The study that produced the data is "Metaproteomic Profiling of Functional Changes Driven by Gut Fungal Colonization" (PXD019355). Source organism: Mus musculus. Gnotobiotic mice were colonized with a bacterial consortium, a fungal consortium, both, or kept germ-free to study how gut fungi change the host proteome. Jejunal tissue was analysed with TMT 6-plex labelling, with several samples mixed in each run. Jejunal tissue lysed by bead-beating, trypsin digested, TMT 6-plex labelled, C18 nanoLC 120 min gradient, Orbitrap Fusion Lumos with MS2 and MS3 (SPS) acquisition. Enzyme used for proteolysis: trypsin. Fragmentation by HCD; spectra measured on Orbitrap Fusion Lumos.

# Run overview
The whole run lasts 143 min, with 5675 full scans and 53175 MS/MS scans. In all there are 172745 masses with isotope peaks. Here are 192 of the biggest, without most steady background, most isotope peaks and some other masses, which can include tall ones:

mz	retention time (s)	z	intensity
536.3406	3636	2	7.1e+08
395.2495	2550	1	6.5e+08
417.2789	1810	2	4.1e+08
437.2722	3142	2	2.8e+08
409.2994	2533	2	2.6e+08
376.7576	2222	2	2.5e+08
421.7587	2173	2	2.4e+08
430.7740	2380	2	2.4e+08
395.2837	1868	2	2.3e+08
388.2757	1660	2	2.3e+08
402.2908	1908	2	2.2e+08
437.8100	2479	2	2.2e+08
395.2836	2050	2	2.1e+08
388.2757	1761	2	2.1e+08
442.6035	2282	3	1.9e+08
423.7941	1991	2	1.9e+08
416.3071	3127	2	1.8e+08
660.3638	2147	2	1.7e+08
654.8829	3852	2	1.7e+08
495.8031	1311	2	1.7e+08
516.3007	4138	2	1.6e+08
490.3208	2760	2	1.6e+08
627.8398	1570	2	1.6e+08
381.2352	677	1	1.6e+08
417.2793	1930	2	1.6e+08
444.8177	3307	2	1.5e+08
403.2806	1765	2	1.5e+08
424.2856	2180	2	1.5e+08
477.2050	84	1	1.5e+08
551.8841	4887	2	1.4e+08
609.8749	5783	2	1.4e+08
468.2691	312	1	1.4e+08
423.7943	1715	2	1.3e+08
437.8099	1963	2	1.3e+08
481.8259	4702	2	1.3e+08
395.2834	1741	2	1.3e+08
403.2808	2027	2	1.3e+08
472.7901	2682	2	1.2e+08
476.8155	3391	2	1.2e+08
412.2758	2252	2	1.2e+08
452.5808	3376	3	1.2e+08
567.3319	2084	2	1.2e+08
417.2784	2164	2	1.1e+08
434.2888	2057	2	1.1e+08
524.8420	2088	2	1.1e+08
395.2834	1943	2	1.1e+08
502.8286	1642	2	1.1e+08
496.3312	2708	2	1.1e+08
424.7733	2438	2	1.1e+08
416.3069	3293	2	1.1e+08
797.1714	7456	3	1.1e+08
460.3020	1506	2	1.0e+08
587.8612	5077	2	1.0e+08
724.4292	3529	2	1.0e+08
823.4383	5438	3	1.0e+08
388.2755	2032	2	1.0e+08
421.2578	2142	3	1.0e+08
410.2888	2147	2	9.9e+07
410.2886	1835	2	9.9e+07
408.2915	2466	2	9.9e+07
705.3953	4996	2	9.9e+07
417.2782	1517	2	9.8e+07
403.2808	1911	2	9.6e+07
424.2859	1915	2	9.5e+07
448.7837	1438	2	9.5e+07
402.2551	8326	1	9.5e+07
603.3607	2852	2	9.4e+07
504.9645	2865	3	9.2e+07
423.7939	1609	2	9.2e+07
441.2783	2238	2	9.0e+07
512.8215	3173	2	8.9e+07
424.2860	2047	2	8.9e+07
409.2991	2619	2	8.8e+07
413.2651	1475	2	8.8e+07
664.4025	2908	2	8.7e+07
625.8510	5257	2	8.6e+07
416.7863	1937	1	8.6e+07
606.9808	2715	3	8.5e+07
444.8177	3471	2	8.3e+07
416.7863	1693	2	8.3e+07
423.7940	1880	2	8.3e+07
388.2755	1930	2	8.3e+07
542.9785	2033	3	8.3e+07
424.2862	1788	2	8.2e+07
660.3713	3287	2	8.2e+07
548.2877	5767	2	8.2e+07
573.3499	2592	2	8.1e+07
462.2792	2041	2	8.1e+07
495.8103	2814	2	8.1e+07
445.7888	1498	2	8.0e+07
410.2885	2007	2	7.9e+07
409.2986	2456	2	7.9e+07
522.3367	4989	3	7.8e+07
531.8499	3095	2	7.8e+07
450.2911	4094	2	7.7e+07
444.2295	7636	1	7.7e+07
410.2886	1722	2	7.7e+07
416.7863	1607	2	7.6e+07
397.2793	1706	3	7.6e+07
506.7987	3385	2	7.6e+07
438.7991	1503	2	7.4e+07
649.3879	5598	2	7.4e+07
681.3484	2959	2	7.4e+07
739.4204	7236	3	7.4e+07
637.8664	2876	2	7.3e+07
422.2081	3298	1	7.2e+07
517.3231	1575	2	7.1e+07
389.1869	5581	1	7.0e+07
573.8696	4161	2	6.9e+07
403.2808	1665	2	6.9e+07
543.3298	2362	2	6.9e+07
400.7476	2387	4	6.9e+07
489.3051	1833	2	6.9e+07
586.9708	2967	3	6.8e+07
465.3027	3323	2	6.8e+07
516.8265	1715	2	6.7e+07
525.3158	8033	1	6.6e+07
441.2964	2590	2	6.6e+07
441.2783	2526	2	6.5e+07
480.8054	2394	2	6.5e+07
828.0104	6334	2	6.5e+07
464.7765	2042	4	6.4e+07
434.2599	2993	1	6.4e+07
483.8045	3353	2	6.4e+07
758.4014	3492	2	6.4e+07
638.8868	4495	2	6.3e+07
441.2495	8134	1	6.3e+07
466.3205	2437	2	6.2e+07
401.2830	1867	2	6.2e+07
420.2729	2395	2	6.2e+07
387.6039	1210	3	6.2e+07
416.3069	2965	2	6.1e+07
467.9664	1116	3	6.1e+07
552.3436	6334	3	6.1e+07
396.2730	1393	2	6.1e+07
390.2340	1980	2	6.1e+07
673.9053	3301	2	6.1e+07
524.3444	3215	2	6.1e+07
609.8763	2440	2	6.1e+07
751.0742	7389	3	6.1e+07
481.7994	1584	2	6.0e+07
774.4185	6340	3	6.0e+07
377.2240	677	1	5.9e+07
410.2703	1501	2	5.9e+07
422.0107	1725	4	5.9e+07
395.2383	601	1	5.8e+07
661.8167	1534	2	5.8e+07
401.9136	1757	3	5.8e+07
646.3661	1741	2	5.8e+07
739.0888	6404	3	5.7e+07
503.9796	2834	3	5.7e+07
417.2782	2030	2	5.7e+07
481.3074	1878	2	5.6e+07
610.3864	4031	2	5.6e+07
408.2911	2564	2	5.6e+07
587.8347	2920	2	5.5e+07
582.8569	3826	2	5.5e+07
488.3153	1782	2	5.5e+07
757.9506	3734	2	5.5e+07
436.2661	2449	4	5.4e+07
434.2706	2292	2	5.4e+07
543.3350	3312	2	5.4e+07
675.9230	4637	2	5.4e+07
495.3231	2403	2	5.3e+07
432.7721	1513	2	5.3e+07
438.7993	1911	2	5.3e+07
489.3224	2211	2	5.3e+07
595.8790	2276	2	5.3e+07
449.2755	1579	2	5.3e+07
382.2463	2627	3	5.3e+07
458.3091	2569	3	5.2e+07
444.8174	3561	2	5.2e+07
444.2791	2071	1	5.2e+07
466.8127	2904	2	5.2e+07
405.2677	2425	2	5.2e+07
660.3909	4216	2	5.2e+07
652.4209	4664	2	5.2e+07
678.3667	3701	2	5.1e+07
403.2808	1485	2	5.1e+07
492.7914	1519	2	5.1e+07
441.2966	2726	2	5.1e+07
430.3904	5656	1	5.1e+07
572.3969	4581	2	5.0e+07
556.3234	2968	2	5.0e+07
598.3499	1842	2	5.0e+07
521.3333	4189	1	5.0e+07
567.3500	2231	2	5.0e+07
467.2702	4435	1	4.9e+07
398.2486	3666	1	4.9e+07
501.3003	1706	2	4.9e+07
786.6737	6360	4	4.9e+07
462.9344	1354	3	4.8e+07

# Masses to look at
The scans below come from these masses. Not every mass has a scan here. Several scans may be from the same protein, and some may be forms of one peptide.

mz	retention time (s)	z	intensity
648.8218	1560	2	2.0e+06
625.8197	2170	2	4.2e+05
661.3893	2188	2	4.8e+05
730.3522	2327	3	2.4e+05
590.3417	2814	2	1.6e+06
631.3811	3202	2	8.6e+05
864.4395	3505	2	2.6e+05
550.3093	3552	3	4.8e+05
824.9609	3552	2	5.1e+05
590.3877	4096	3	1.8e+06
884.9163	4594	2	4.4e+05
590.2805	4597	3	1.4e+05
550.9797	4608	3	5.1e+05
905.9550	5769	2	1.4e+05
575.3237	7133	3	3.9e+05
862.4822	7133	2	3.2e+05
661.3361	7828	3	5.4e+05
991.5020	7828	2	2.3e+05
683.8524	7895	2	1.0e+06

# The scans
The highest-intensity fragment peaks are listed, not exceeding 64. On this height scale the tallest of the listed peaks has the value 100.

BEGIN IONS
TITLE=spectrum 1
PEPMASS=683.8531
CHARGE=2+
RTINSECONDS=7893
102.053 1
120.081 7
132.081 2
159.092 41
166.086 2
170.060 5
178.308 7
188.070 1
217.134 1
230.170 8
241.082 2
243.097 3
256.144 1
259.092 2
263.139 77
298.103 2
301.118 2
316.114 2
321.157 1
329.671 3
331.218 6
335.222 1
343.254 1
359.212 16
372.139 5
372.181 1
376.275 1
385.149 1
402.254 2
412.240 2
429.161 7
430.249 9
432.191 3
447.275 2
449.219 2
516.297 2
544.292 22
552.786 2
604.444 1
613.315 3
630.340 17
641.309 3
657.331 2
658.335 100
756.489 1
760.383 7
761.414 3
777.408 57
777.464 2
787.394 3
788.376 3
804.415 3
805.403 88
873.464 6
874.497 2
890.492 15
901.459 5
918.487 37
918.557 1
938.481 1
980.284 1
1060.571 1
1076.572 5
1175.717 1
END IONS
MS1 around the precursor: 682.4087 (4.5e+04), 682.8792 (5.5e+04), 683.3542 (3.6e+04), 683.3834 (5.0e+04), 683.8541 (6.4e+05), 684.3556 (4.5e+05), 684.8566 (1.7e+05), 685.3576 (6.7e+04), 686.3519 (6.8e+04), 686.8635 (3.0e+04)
Top candidate: (+229.16)-EANNFLWPF - very high
Identified fragments:
166.086	y_1
263.139	y_2
449.219	y_3
359.212	b_1
430.249	b_2
544.292	b_3
658.335	b_4
805.403	b_5
918.487	b_6
412.240	b_2-H2O
641.309	b_4-NH3
787.394	b_5-H2O
788.376	b_5-NH3
901.459	b_6-NH3
331.218	a_1
402.254	a_2
516.297	a_3
630.340	a_4
777.408	a_5
890.492	a_6
120.081	imm. F
159.092	imm. W
230.170	cleaved tag

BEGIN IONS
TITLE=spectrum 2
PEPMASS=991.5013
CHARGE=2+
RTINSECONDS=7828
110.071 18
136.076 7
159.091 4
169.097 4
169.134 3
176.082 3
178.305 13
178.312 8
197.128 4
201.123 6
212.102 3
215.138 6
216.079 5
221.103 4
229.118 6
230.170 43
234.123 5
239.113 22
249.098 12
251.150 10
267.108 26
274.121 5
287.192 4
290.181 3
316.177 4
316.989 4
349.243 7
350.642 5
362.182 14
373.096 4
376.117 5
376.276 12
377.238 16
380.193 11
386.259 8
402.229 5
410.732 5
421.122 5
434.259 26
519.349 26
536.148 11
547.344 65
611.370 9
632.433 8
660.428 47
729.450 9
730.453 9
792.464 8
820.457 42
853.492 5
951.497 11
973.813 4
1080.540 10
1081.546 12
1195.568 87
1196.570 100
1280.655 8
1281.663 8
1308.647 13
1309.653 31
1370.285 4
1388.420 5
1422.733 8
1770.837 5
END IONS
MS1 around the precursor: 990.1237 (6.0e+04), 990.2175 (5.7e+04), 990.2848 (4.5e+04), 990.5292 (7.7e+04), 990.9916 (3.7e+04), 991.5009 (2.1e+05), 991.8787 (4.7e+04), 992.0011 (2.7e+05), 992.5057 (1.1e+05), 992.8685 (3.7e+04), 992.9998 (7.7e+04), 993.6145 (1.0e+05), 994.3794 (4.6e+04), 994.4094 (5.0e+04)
Top candidate: (+229.16)-FGIIC(+57.02)MEDLIHEIY - very high
Identified fragments:
377.238	b_1
434.259	b_2
547.344	b_3
660.428	b_4
820.457	b_5
951.497	b_6
1080.540	b_7
1195.568	b_8
1308.647	b_9
349.243	a_1
519.349	a_3
632.433	a_4
792.464	a_5
1280.655	a_9
201.123	int DL-CO
229.118	int DL
239.113	int HE-CO
249.098	int HE-H2O
251.150	int IH
267.108	int HE
274.121	int IC(+57.02)
362.182	int IHE-H2O
376.117	int MED
380.193	int IHE
421.122	int C(+57.02)ME
536.148	int C(+57.02)MED
110.071	imm. H
136.076	imm. Y
230.170	cleaved tag
1081.546	b_7 M+1
1196.570	b_8 M+1
1281.663	a_9 M+1

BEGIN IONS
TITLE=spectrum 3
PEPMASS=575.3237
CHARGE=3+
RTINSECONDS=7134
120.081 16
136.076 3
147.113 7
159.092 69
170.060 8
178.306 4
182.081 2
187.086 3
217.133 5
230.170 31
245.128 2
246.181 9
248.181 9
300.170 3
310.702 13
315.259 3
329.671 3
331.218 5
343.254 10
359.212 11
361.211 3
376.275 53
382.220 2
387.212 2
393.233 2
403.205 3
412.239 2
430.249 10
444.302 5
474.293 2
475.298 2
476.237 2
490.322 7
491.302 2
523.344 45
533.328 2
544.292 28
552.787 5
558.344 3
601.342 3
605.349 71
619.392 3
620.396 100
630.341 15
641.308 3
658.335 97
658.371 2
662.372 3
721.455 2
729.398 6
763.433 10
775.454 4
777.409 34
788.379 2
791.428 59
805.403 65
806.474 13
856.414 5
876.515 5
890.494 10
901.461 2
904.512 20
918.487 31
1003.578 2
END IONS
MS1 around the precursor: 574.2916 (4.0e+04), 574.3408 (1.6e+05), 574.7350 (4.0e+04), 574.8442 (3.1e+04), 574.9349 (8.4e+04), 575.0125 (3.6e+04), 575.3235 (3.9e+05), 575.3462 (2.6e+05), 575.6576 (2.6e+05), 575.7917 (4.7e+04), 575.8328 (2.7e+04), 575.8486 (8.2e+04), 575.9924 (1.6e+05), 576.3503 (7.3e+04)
Against scan 1, the neutral mass is about 357.26 Da heavier. The peaks in common include scan 1's b_1, b_2, b_3, b_4, b_5 and b_6. Shifted by that mass: that scan's y_1 to 523.344 (y_2 here), y_2 to 620.396 (y_3 here), y_3 to 806.474 (y_4 here).
Top candidate: (+229.16)-EANNFLWPFK(+229.16) - very high
Identified fragments:
376.275	y_1
523.344	y_2
620.396	y_3
310.702	y_3^2+
806.474	y_4
359.212	b_1
430.249	b_2
544.292	b_3
658.335	b_4
805.403	b_5
918.487	b_6
412.239	b_2-H2O
641.308	b_4-NH3
788.379	b_5-NH3
901.461	b_6-NH3
331.218	a_1
630.341	a_4
777.409	a_5
890.494	a_6
217.133	int PF-CO
245.128	int PF
300.170	int LW
120.081	imm. F
159.092	imm. W
230.170	cleaved tag

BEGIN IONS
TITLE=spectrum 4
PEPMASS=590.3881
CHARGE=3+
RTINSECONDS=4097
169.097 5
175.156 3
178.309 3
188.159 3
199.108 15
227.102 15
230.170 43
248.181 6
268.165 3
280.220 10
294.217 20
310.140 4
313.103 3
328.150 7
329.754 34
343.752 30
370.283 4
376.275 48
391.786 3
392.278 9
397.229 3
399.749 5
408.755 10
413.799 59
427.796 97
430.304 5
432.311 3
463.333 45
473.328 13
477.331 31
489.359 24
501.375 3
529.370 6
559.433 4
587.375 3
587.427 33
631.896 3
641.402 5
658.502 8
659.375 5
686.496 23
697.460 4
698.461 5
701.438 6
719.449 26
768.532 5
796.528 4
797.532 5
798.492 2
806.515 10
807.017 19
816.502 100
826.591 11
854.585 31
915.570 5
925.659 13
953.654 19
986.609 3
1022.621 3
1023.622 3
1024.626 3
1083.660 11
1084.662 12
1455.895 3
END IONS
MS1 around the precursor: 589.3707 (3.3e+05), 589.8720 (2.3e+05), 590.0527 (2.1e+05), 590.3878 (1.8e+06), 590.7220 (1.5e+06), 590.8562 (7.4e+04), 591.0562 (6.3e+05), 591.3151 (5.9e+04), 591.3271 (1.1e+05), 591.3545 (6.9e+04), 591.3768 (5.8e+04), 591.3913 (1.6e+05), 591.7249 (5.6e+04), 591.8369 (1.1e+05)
Top candidate: (+229.16)-K(+229.16)VPAVPETLK(+229.16) - very high
Identified fragments:
376.275	y_1
489.359	y_2
719.449	y_4
816.502	y_5
408.755	y_5^2+
915.570	y_6
986.609	y_7
1083.660	y_8
587.427	b_1
294.217	b_1^2+
686.496	b_2
343.752	b_2^2+
392.278	b_3^2+
854.585	b_4
427.796	b_4^2+
953.654	b_5
477.331	b_5^2+
701.438	y_4-H2O
798.492	y_5-H2O
399.749	y_5-H2O^2+
631.896	b_8-H2O^2+
559.433	a_1
658.502	a_2
826.591	a_4
925.659	a_5
169.097	int PA
199.108	int PE-CO
227.102	int PE
268.165	int VPA
310.140	int PET-H2O
328.150	int PET
230.170	cleaved tag
1084.662	y_8 M+1

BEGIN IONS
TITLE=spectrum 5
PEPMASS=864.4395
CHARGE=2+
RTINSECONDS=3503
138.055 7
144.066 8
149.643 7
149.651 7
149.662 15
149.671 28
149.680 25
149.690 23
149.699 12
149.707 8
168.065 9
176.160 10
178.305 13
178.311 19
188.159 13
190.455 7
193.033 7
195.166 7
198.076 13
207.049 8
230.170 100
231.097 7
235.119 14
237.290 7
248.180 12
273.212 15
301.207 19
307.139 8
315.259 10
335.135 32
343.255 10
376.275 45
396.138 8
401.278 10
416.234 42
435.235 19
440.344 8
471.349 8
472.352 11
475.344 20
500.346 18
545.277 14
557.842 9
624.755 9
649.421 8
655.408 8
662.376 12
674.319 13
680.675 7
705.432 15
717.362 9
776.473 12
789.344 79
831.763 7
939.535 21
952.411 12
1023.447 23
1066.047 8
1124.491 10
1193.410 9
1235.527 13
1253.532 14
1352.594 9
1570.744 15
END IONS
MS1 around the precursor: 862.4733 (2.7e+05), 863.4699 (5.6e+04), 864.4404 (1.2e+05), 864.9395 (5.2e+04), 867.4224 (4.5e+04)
Top candidate: (+229.16)-ADEEDYATEVK(+229.16) - very high
Identified fragments:
376.275	y_1
475.344	y_2
705.432	y_4
776.473	y_5
939.535	y_6
301.207	b_1
416.234	b_2
545.277	b_3
674.319	b_4
789.344	b_5
952.411	b_6
1023.447	b_7
1124.491	b_8
1253.532	b_9
1352.594	b_10
1235.527	b_9-H2O
273.212	a_1
230.170	cleaved tag

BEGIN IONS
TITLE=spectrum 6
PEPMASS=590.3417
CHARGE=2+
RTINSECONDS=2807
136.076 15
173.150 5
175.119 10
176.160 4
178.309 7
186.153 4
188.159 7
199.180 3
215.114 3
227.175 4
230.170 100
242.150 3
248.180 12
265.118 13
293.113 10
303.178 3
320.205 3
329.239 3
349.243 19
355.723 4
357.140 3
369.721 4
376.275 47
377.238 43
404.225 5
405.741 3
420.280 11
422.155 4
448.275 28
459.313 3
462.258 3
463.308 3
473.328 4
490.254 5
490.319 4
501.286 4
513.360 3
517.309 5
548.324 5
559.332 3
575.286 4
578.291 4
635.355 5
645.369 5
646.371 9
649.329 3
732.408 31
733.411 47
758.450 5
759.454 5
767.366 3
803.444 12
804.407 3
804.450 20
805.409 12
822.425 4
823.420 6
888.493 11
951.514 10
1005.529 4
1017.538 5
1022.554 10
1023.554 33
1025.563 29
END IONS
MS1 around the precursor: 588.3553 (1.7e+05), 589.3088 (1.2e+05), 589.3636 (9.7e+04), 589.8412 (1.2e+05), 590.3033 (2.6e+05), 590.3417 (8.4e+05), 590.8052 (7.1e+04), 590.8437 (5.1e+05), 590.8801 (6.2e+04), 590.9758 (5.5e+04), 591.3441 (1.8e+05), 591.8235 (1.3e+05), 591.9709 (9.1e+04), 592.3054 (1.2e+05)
Top candidate: (+229.16)-FAPSGDK(+229.16) - very high
Identified fragments:
376.275	y_1
548.324	y_3
635.355	y_4
732.408	y_5
803.444	y_6
377.238	b_1
448.275	b_2
804.407	b_6
349.243	a_1
420.280	a_2
357.140	int PSGD
230.170	cleaved tag

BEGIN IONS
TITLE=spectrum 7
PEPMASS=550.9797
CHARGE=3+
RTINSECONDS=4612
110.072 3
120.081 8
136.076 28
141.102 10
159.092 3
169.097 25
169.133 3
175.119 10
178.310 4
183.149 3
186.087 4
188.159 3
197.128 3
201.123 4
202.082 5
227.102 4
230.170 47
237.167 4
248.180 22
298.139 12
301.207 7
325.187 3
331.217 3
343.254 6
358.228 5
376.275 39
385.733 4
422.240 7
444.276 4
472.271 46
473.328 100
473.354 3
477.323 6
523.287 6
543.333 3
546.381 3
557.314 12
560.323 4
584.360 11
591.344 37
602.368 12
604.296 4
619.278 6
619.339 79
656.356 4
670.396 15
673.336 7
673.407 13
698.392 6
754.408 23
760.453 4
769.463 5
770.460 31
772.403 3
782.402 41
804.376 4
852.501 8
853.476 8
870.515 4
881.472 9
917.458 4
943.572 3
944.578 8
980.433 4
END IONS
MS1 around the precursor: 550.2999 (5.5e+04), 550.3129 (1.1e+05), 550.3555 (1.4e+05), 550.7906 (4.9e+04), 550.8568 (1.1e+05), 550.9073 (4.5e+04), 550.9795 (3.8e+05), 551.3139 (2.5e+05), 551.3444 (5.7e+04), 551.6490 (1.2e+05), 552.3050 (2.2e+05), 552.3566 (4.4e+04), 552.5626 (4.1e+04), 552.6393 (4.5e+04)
Top candidate: (+229.16)-AGNFYVPAEPK(+229.16) - very high
Identified fragments:
376.275	y_1
473.328	y_2
237.167	y_2^2+
602.368	y_3
673.407	y_4
770.460	y_5
385.733	y_5^2+
301.207	b_1
358.228	b_2
472.271	b_3
619.339	b_4
782.402	b_5
881.472	b_6
584.360	y_3-H2O
852.501	y_6-NH3
444.276	a_3
591.344	a_4
754.408	a_5
853.476	a_6
141.102	int PA-CO
169.097	int PA
169.133	int VP-CO
197.128	int VP
227.102	int EP
298.139	int PAE
120.081	imm. F
136.076	imm. Y
230.170	cleaved tag

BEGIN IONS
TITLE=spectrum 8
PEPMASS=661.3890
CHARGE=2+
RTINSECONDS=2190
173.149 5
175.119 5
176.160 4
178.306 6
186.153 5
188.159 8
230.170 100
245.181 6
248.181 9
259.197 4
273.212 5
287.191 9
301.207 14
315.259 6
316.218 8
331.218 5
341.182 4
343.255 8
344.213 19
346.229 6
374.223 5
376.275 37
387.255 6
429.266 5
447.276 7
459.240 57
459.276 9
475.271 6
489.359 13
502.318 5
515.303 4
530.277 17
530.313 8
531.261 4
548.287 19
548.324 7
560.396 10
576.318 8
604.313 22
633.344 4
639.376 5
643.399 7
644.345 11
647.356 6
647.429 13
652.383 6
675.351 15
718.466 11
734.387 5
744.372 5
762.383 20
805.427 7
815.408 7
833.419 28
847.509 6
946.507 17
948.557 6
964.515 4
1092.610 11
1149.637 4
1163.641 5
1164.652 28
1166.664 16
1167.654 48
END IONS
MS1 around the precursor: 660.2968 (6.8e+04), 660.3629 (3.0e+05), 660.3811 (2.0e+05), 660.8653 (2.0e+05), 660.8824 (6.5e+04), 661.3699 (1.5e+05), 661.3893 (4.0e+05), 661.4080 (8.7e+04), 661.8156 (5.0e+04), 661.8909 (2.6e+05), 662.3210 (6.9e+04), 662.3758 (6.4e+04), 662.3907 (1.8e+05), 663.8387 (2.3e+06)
Top candidate: (+229.16)-GSTEASAIK(+229.16) - very high
Identified fragments:
376.275	y_1
489.359	y_2
560.396	y_3
647.429	y_4
718.466	y_5
847.509	y_6
948.557	y_7
287.191	b_1
374.223	b_2
475.271	b_3
604.313	b_4
675.351	b_5
762.383	b_6
833.419	b_7
946.507	b_8
744.372	b_6-H2O
815.408	b_7-H2O
259.197	a_1
346.229	a_2
447.276	a_3
576.318	a_4
647.356	a_5
734.387	a_6
805.427	a_7
652.383	prec-H2O^2+
230.170	cleaved tag

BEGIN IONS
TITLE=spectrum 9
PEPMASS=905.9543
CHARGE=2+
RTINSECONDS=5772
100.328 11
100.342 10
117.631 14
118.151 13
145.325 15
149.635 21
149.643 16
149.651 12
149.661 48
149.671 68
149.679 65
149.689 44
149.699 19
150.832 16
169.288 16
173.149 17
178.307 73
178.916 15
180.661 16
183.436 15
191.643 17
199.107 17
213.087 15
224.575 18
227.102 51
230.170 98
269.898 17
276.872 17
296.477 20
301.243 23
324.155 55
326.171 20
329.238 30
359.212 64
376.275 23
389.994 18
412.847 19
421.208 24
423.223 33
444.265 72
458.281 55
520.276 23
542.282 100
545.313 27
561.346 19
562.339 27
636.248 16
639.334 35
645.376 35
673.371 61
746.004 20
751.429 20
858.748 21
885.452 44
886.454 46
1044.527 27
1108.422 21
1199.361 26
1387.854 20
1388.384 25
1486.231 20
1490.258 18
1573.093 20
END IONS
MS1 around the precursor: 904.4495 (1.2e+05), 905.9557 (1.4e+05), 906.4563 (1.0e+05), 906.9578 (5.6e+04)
Top candidate: (+229.16)-EVSQPDWTPPPEVT - very high
Identified fragments:
542.282	y_5
639.334	y_6
359.212	b_1
458.281	b_2
545.313	b_3
673.371	b_4
885.452	b_6
645.376	a_4
324.155	int PPE
326.171	int PEV
421.208	int PPPE
423.223	int PPEV
520.276	int PPPEV
230.170	cleaved tag
886.454	b_6 M+1

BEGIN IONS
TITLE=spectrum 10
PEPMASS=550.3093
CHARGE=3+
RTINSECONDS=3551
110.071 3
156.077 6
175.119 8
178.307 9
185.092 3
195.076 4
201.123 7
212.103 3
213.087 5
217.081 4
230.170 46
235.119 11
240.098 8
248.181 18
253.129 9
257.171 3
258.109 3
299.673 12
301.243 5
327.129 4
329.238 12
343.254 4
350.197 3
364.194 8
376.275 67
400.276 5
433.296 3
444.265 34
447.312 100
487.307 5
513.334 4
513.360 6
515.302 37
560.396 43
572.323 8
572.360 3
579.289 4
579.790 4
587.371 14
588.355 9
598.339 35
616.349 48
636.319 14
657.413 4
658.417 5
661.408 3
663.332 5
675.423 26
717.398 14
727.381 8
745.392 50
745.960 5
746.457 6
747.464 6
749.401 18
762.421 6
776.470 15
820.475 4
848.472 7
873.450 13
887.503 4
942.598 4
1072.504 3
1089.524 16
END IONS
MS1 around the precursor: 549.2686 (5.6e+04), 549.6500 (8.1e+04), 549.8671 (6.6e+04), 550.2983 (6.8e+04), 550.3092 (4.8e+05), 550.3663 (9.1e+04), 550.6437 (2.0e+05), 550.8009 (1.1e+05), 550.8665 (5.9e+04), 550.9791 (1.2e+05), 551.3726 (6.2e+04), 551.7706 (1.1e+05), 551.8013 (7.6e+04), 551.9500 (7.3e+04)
Top candidate: (+229.16)-VDATEQTDLAK(+229.16) - very high
Identified fragments:
376.275	y_1
447.312	y_2
560.396	y_3
675.423	y_4
776.470	y_5
329.238	b_1
444.265	b_2
515.302	b_3
616.349	b_4
745.392	b_5
873.450	b_6
1089.524	b_8
657.413	y_4-H2O
887.503	y_6-NH3
598.339	b_4-H2O
727.381	b_5-H2O
1072.504	b_8-NH3
301.243	a_1
487.307	a_3
588.355	a_4
717.398	a_5
217.081	int TD
240.098	int EQ-H2O
258.109	int EQ
230.170	cleaved tag

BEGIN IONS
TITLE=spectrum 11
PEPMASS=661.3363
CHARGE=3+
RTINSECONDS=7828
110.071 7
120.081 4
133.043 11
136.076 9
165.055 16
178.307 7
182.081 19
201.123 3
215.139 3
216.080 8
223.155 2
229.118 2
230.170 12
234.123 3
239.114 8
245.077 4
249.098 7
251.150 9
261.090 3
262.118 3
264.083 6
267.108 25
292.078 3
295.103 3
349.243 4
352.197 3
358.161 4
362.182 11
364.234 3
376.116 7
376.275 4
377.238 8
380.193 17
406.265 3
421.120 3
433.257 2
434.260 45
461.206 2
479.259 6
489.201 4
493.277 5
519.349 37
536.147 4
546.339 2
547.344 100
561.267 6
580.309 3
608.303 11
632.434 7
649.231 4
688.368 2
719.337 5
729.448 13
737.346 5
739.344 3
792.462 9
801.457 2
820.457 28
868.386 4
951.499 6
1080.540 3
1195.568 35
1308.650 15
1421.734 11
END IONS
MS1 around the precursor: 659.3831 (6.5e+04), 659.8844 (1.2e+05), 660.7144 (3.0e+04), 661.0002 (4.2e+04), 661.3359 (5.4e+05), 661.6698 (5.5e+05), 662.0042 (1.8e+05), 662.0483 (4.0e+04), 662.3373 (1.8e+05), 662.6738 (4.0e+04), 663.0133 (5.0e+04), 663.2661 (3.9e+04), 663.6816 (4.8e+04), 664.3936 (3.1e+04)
The same neutral mass as scan 2, at another charge and at about the same time. Shared peaks include that scan's b_1, b_2, b_3, b_5, b_6, b_7, b_8 and b_9.
Top candidate: (+229.16)-FGIIC(+57.02)MEDLIHEIY - very high
Identified fragments:
182.081	y_1
561.267	y_4
377.238	b_1
434.260	b_2
547.344	b_3
820.457	b_5
951.499	b_6
1080.540	b_7
1195.568	b_8
1308.650	b_9
1421.734	b_10
349.243	a_1
406.265	a_2
519.349	a_3
792.462	a_5
201.123	int DL-CO
223.155	int IH-CO
229.118	int DL
239.114	int HE-CO
245.077	int ED
249.098	int HE-H2O
251.150	int IH
261.090	int ME
264.083	int C(+57.02)M-CO
267.108	int HE
292.078	int C(+57.02)M
358.161	int EDL
362.182	int IHE-H2O
364.234	int LIH
376.116	int MED
380.193	int IHE
421.120	int C(+57.02)ME
479.259	int DLIH
489.201	int MEDL
493.277	int LIHE
536.147	int C(+57.02)MED
110.071	imm. H
120.081	imm. F
133.043	imm. C(cam)
136.076	imm. Y
230.170	cleaved tag

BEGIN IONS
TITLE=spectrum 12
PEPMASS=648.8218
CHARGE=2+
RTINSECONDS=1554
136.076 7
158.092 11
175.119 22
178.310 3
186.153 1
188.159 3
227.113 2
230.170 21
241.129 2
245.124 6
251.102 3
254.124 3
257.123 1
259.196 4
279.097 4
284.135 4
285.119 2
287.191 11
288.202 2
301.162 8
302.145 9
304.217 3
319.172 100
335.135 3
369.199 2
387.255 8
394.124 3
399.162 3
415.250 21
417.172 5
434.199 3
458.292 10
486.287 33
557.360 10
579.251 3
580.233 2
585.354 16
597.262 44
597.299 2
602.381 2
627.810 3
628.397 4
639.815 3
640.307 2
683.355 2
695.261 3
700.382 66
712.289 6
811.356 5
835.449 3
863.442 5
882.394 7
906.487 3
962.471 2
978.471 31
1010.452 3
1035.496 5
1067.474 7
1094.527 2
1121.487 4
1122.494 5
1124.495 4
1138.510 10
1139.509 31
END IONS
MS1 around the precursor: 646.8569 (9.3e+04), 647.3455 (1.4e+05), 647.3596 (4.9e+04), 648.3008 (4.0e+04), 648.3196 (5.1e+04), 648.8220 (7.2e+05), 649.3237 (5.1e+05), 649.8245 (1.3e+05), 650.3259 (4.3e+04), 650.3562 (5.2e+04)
Top candidate: (+229.16)-GQAVDYDGSR - very high
Identified fragments:
175.119	y_1
319.172	y_3
434.199	y_4
597.262	y_5
712.289	y_6
811.356	y_7
882.394	y_8
1010.452	y_9
287.191	b_1
415.250	b_2
486.287	b_3
585.354	b_4
700.382	b_5
863.442	b_6
978.471	b_7
1035.496	b_8
158.092	y_1-NH3
245.124	y_2-NH3
301.162	y_3-H2O
302.145	y_3-NH3
417.172	y_4-NH3
579.251	y_5-H2O
580.233	y_5-NH3
695.261	y_6-NH3
683.355	b_5-NH3
259.196	a_1
387.255	a_2
458.292	a_3
557.360	a_4
835.449	a_6
639.815	prec-H2O^2+
640.307	prec-NH3^2+
251.102	int DY-CO
279.097	int DY
394.124	int DYD
136.076	imm. Y
230.170	cleaved tag

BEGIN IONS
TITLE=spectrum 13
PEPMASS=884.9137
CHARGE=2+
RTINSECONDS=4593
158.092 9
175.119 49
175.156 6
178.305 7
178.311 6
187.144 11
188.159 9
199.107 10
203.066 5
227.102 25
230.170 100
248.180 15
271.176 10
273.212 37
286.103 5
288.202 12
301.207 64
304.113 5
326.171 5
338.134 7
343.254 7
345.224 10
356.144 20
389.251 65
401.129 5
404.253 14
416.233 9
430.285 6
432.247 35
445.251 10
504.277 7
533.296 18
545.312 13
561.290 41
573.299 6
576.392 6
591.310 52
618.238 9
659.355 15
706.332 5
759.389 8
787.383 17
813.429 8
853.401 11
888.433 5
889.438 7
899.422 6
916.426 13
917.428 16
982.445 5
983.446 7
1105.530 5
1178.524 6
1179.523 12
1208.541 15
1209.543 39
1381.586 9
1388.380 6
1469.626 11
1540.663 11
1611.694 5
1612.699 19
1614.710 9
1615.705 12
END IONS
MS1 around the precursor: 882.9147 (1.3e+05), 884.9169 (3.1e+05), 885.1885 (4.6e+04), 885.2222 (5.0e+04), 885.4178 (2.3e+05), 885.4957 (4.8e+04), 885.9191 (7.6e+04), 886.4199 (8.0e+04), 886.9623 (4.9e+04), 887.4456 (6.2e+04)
Top candidate: (+229.16)-AMEPEEFDSDTLR - very high
Identified fragments:
175.119	y_1
288.202	y_2
389.251	y_3
504.277	y_4
591.310	y_5
706.332	y_6
853.401	y_7
982.445	y_8
1208.541	y_10
301.207	b_1
432.247	b_2
561.290	b_3
787.383	b_5
916.426	b_6
1178.524	b_8
158.092	y_1-NH3
271.176	y_2-NH3
573.299	y_5-H2O
273.212	a_1
404.253	a_2
533.296	a_3
759.389	a_5
888.433	a_6
199.107	int EP-CO
203.066	int DS
227.102	int EP
286.103	int SDT-H2O
304.113	int SDT
338.134	int EPE-H2O
356.144	int EPE
618.238	int PEEFD
230.170	cleaved tag

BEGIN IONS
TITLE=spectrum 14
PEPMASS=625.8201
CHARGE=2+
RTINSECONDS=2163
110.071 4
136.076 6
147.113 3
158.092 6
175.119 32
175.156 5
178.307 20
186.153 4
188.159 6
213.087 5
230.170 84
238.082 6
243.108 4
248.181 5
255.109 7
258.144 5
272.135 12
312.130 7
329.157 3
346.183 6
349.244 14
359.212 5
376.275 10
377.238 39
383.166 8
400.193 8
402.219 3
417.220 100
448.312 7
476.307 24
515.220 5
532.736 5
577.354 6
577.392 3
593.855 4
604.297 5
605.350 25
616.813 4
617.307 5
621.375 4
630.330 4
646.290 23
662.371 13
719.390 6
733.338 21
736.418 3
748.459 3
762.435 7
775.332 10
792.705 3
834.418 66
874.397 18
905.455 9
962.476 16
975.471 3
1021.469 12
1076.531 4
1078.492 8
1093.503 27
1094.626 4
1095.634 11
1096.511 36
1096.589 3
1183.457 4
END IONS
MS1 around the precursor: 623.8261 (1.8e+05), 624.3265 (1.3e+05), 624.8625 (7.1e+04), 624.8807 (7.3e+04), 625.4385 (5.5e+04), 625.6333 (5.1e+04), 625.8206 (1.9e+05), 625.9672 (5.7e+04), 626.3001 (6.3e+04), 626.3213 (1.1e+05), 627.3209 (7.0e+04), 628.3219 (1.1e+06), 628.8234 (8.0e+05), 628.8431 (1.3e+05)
Top candidate: (+229.16)-FVEGGDAGNR - very high
Identified fragments:
175.119	y_1
346.183	y_3
417.220	y_4
646.290	y_7
775.332	y_8
874.397	y_9
377.238	b_1
476.307	b_2
605.350	b_3
662.371	b_4
719.390	b_5
834.418	b_6
905.455	b_7
962.476	b_8
158.092	y_1-NH3
272.135	y_2-NH3
329.157	y_3-NH3
400.193	y_4-NH3
515.220	y_5-NH3
349.244	a_1
448.312	a_2
577.354	a_3
616.813	prec-H2O^2+
617.307	prec-NH3^2+
243.108	int AGN
230.170	cleaved tag

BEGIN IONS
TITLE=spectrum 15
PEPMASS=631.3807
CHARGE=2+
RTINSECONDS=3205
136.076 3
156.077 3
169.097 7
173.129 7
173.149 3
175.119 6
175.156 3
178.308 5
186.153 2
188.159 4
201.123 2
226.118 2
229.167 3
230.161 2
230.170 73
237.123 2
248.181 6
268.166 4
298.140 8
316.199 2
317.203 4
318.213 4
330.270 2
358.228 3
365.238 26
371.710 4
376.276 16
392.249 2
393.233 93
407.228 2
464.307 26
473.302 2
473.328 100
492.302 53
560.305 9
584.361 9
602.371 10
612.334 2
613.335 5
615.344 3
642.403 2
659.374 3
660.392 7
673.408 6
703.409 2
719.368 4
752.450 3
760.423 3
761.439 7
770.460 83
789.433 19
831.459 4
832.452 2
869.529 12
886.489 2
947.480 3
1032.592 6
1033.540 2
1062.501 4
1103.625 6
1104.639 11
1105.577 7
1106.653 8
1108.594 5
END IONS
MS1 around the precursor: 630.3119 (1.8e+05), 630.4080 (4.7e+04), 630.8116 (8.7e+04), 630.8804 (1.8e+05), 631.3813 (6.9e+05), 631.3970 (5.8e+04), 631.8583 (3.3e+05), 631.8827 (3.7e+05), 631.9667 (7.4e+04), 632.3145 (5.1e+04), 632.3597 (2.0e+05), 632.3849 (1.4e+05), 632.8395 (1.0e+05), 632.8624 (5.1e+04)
Against scan 7, this peptide measures about 389.17 Da lighter. Recurring here: scan 7's y_1, y_2, y_3, y_4 and y_5. Moved by the same mass: that scan's b_5 to 393.233 (b_1 here), b_6 to 492.302 (b_2 here).
Top candidate: (+229.16)-YVPAEPK(+229.16) - very high
Identified fragments:
376.276	y_1
473.328	y_2
602.371	y_3
673.408	y_4
770.460	y_5
869.529	y_6
393.233	b_1
492.302	b_2
660.392	b_4
789.433	b_5
886.489	b_6
584.361	y_3-H2O
752.450	y_5-H2O
365.238	a_1
464.307	a_2
761.439	a_5
169.097	int PA
268.166	int VPA
298.140	int PAE
136.076	imm. Y
230.170	cleaved tag

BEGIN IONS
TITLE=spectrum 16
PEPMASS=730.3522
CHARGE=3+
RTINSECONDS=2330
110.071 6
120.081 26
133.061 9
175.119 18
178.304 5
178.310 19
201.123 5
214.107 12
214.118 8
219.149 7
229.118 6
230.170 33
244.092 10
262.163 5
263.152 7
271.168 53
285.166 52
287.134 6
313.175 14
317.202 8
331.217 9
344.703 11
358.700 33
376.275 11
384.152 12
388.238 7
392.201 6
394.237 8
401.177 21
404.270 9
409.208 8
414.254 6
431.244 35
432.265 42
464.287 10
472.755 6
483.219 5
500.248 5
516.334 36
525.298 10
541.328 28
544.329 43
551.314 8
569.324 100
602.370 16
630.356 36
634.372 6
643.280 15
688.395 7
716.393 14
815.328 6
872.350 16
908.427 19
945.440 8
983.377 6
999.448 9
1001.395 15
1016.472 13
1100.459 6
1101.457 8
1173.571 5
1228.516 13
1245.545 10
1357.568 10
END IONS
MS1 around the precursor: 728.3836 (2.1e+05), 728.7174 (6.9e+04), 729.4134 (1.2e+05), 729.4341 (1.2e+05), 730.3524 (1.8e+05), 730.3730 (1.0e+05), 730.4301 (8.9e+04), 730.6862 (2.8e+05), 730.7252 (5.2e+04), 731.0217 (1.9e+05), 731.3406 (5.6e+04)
Top candidate: (+229.16)-TTHFVEGGDAGNREDQIN - very high
Identified fragments:
133.061	y_1
945.440	y_8
1016.472	y_9
1245.545	y_12
331.217	b_1
432.265	b_2
569.324	b_3
285.166	b_3^2+
716.393	b_4
358.700	b_4^2+
472.755	b_6^2+
1173.571	b_9
908.427	b_15^2+
229.118	y_2-NH3
999.448	y_9-NH3
1228.516	y_12-NH3
1357.568	y_13-NH3
414.254	b_2-H2O
551.314	b_3-H2O
404.270	a_2
541.328	a_3
688.395	a_4
244.092	int DQ
401.177	int RED
110.071	imm. H
120.081	imm. F
230.170	cleaved tag

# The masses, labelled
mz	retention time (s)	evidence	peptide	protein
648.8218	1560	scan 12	(+229.16)-GQAVDYDGSR	Pdia4
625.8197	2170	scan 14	(+229.16)-FVEGGDAGNR	Rpl7
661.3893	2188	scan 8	(+229.16)-GSTEASAIK(+229.16)	Pdia4
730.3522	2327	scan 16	(+229.16)-TTHFVEGGDAGNREDQIN	Rpl7
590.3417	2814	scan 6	(+229.16)-FAPSGDK(+229.16)	Pdia4
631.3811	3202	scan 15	(+229.16)-YVPAEPK(+229.16)	Rpl7
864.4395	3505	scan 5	(+229.16)-ADEEDYATEVK(+229.16)	Pdia4
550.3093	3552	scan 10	(+229.16)-VDATEQTDLAK(+229.16)	Pdia4
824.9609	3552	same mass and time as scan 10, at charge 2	(+229.16)-VDATEQTDLAK(+229.16)	Pdia4
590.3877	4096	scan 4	(+229.16)-K(+229.16)VPAVPETLK(+229.16)	Rpl7
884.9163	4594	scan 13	(+229.16)-AMEPEEFDSDTLR	Pdia4
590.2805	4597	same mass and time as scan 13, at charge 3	(+229.16)-AMEPEEFDSDTLR	Pdia4
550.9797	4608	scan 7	(+229.16)-AGNFYVPAEPK(+229.16)	Rpl7
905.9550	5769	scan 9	(+229.16)-EVSQPDWTPPPEVT	Pdia4
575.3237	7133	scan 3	(+229.16)-EANNFLWPFK(+229.16)	Rpl7
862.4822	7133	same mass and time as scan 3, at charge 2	(+229.16)-EANNFLWPFK(+229.16)	Rpl7
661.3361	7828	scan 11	(+229.16)-FGIIC(+57.02)MEDLIHEIY	Rpl7
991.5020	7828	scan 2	(+229.16)-FGIIC(+57.02)MEDLIHEIY	Rpl7
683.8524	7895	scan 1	(+229.16)-EANNFLWPF	Rpl7

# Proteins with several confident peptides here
- Scans 1, 2, 3, 4, 7, 11, 14, 15 and 16: 8 peptides of Large ribosomal subunit protein uL30 (Rpl7, P14148). These scans cover residues 32-41, 100-110, 204-217, 225-234 and 246-263 of its 270 residues.
- Scans 5, 6, 8, 9, 10, 12 and 13: 7 peptides of Protein disulfide-isomerase A4 (Pdia4, P08003). These scans cover residues 139-148, 159-172, 228-238, 371-379, 446-456, 480-492 and 598-604 of its 638 residues.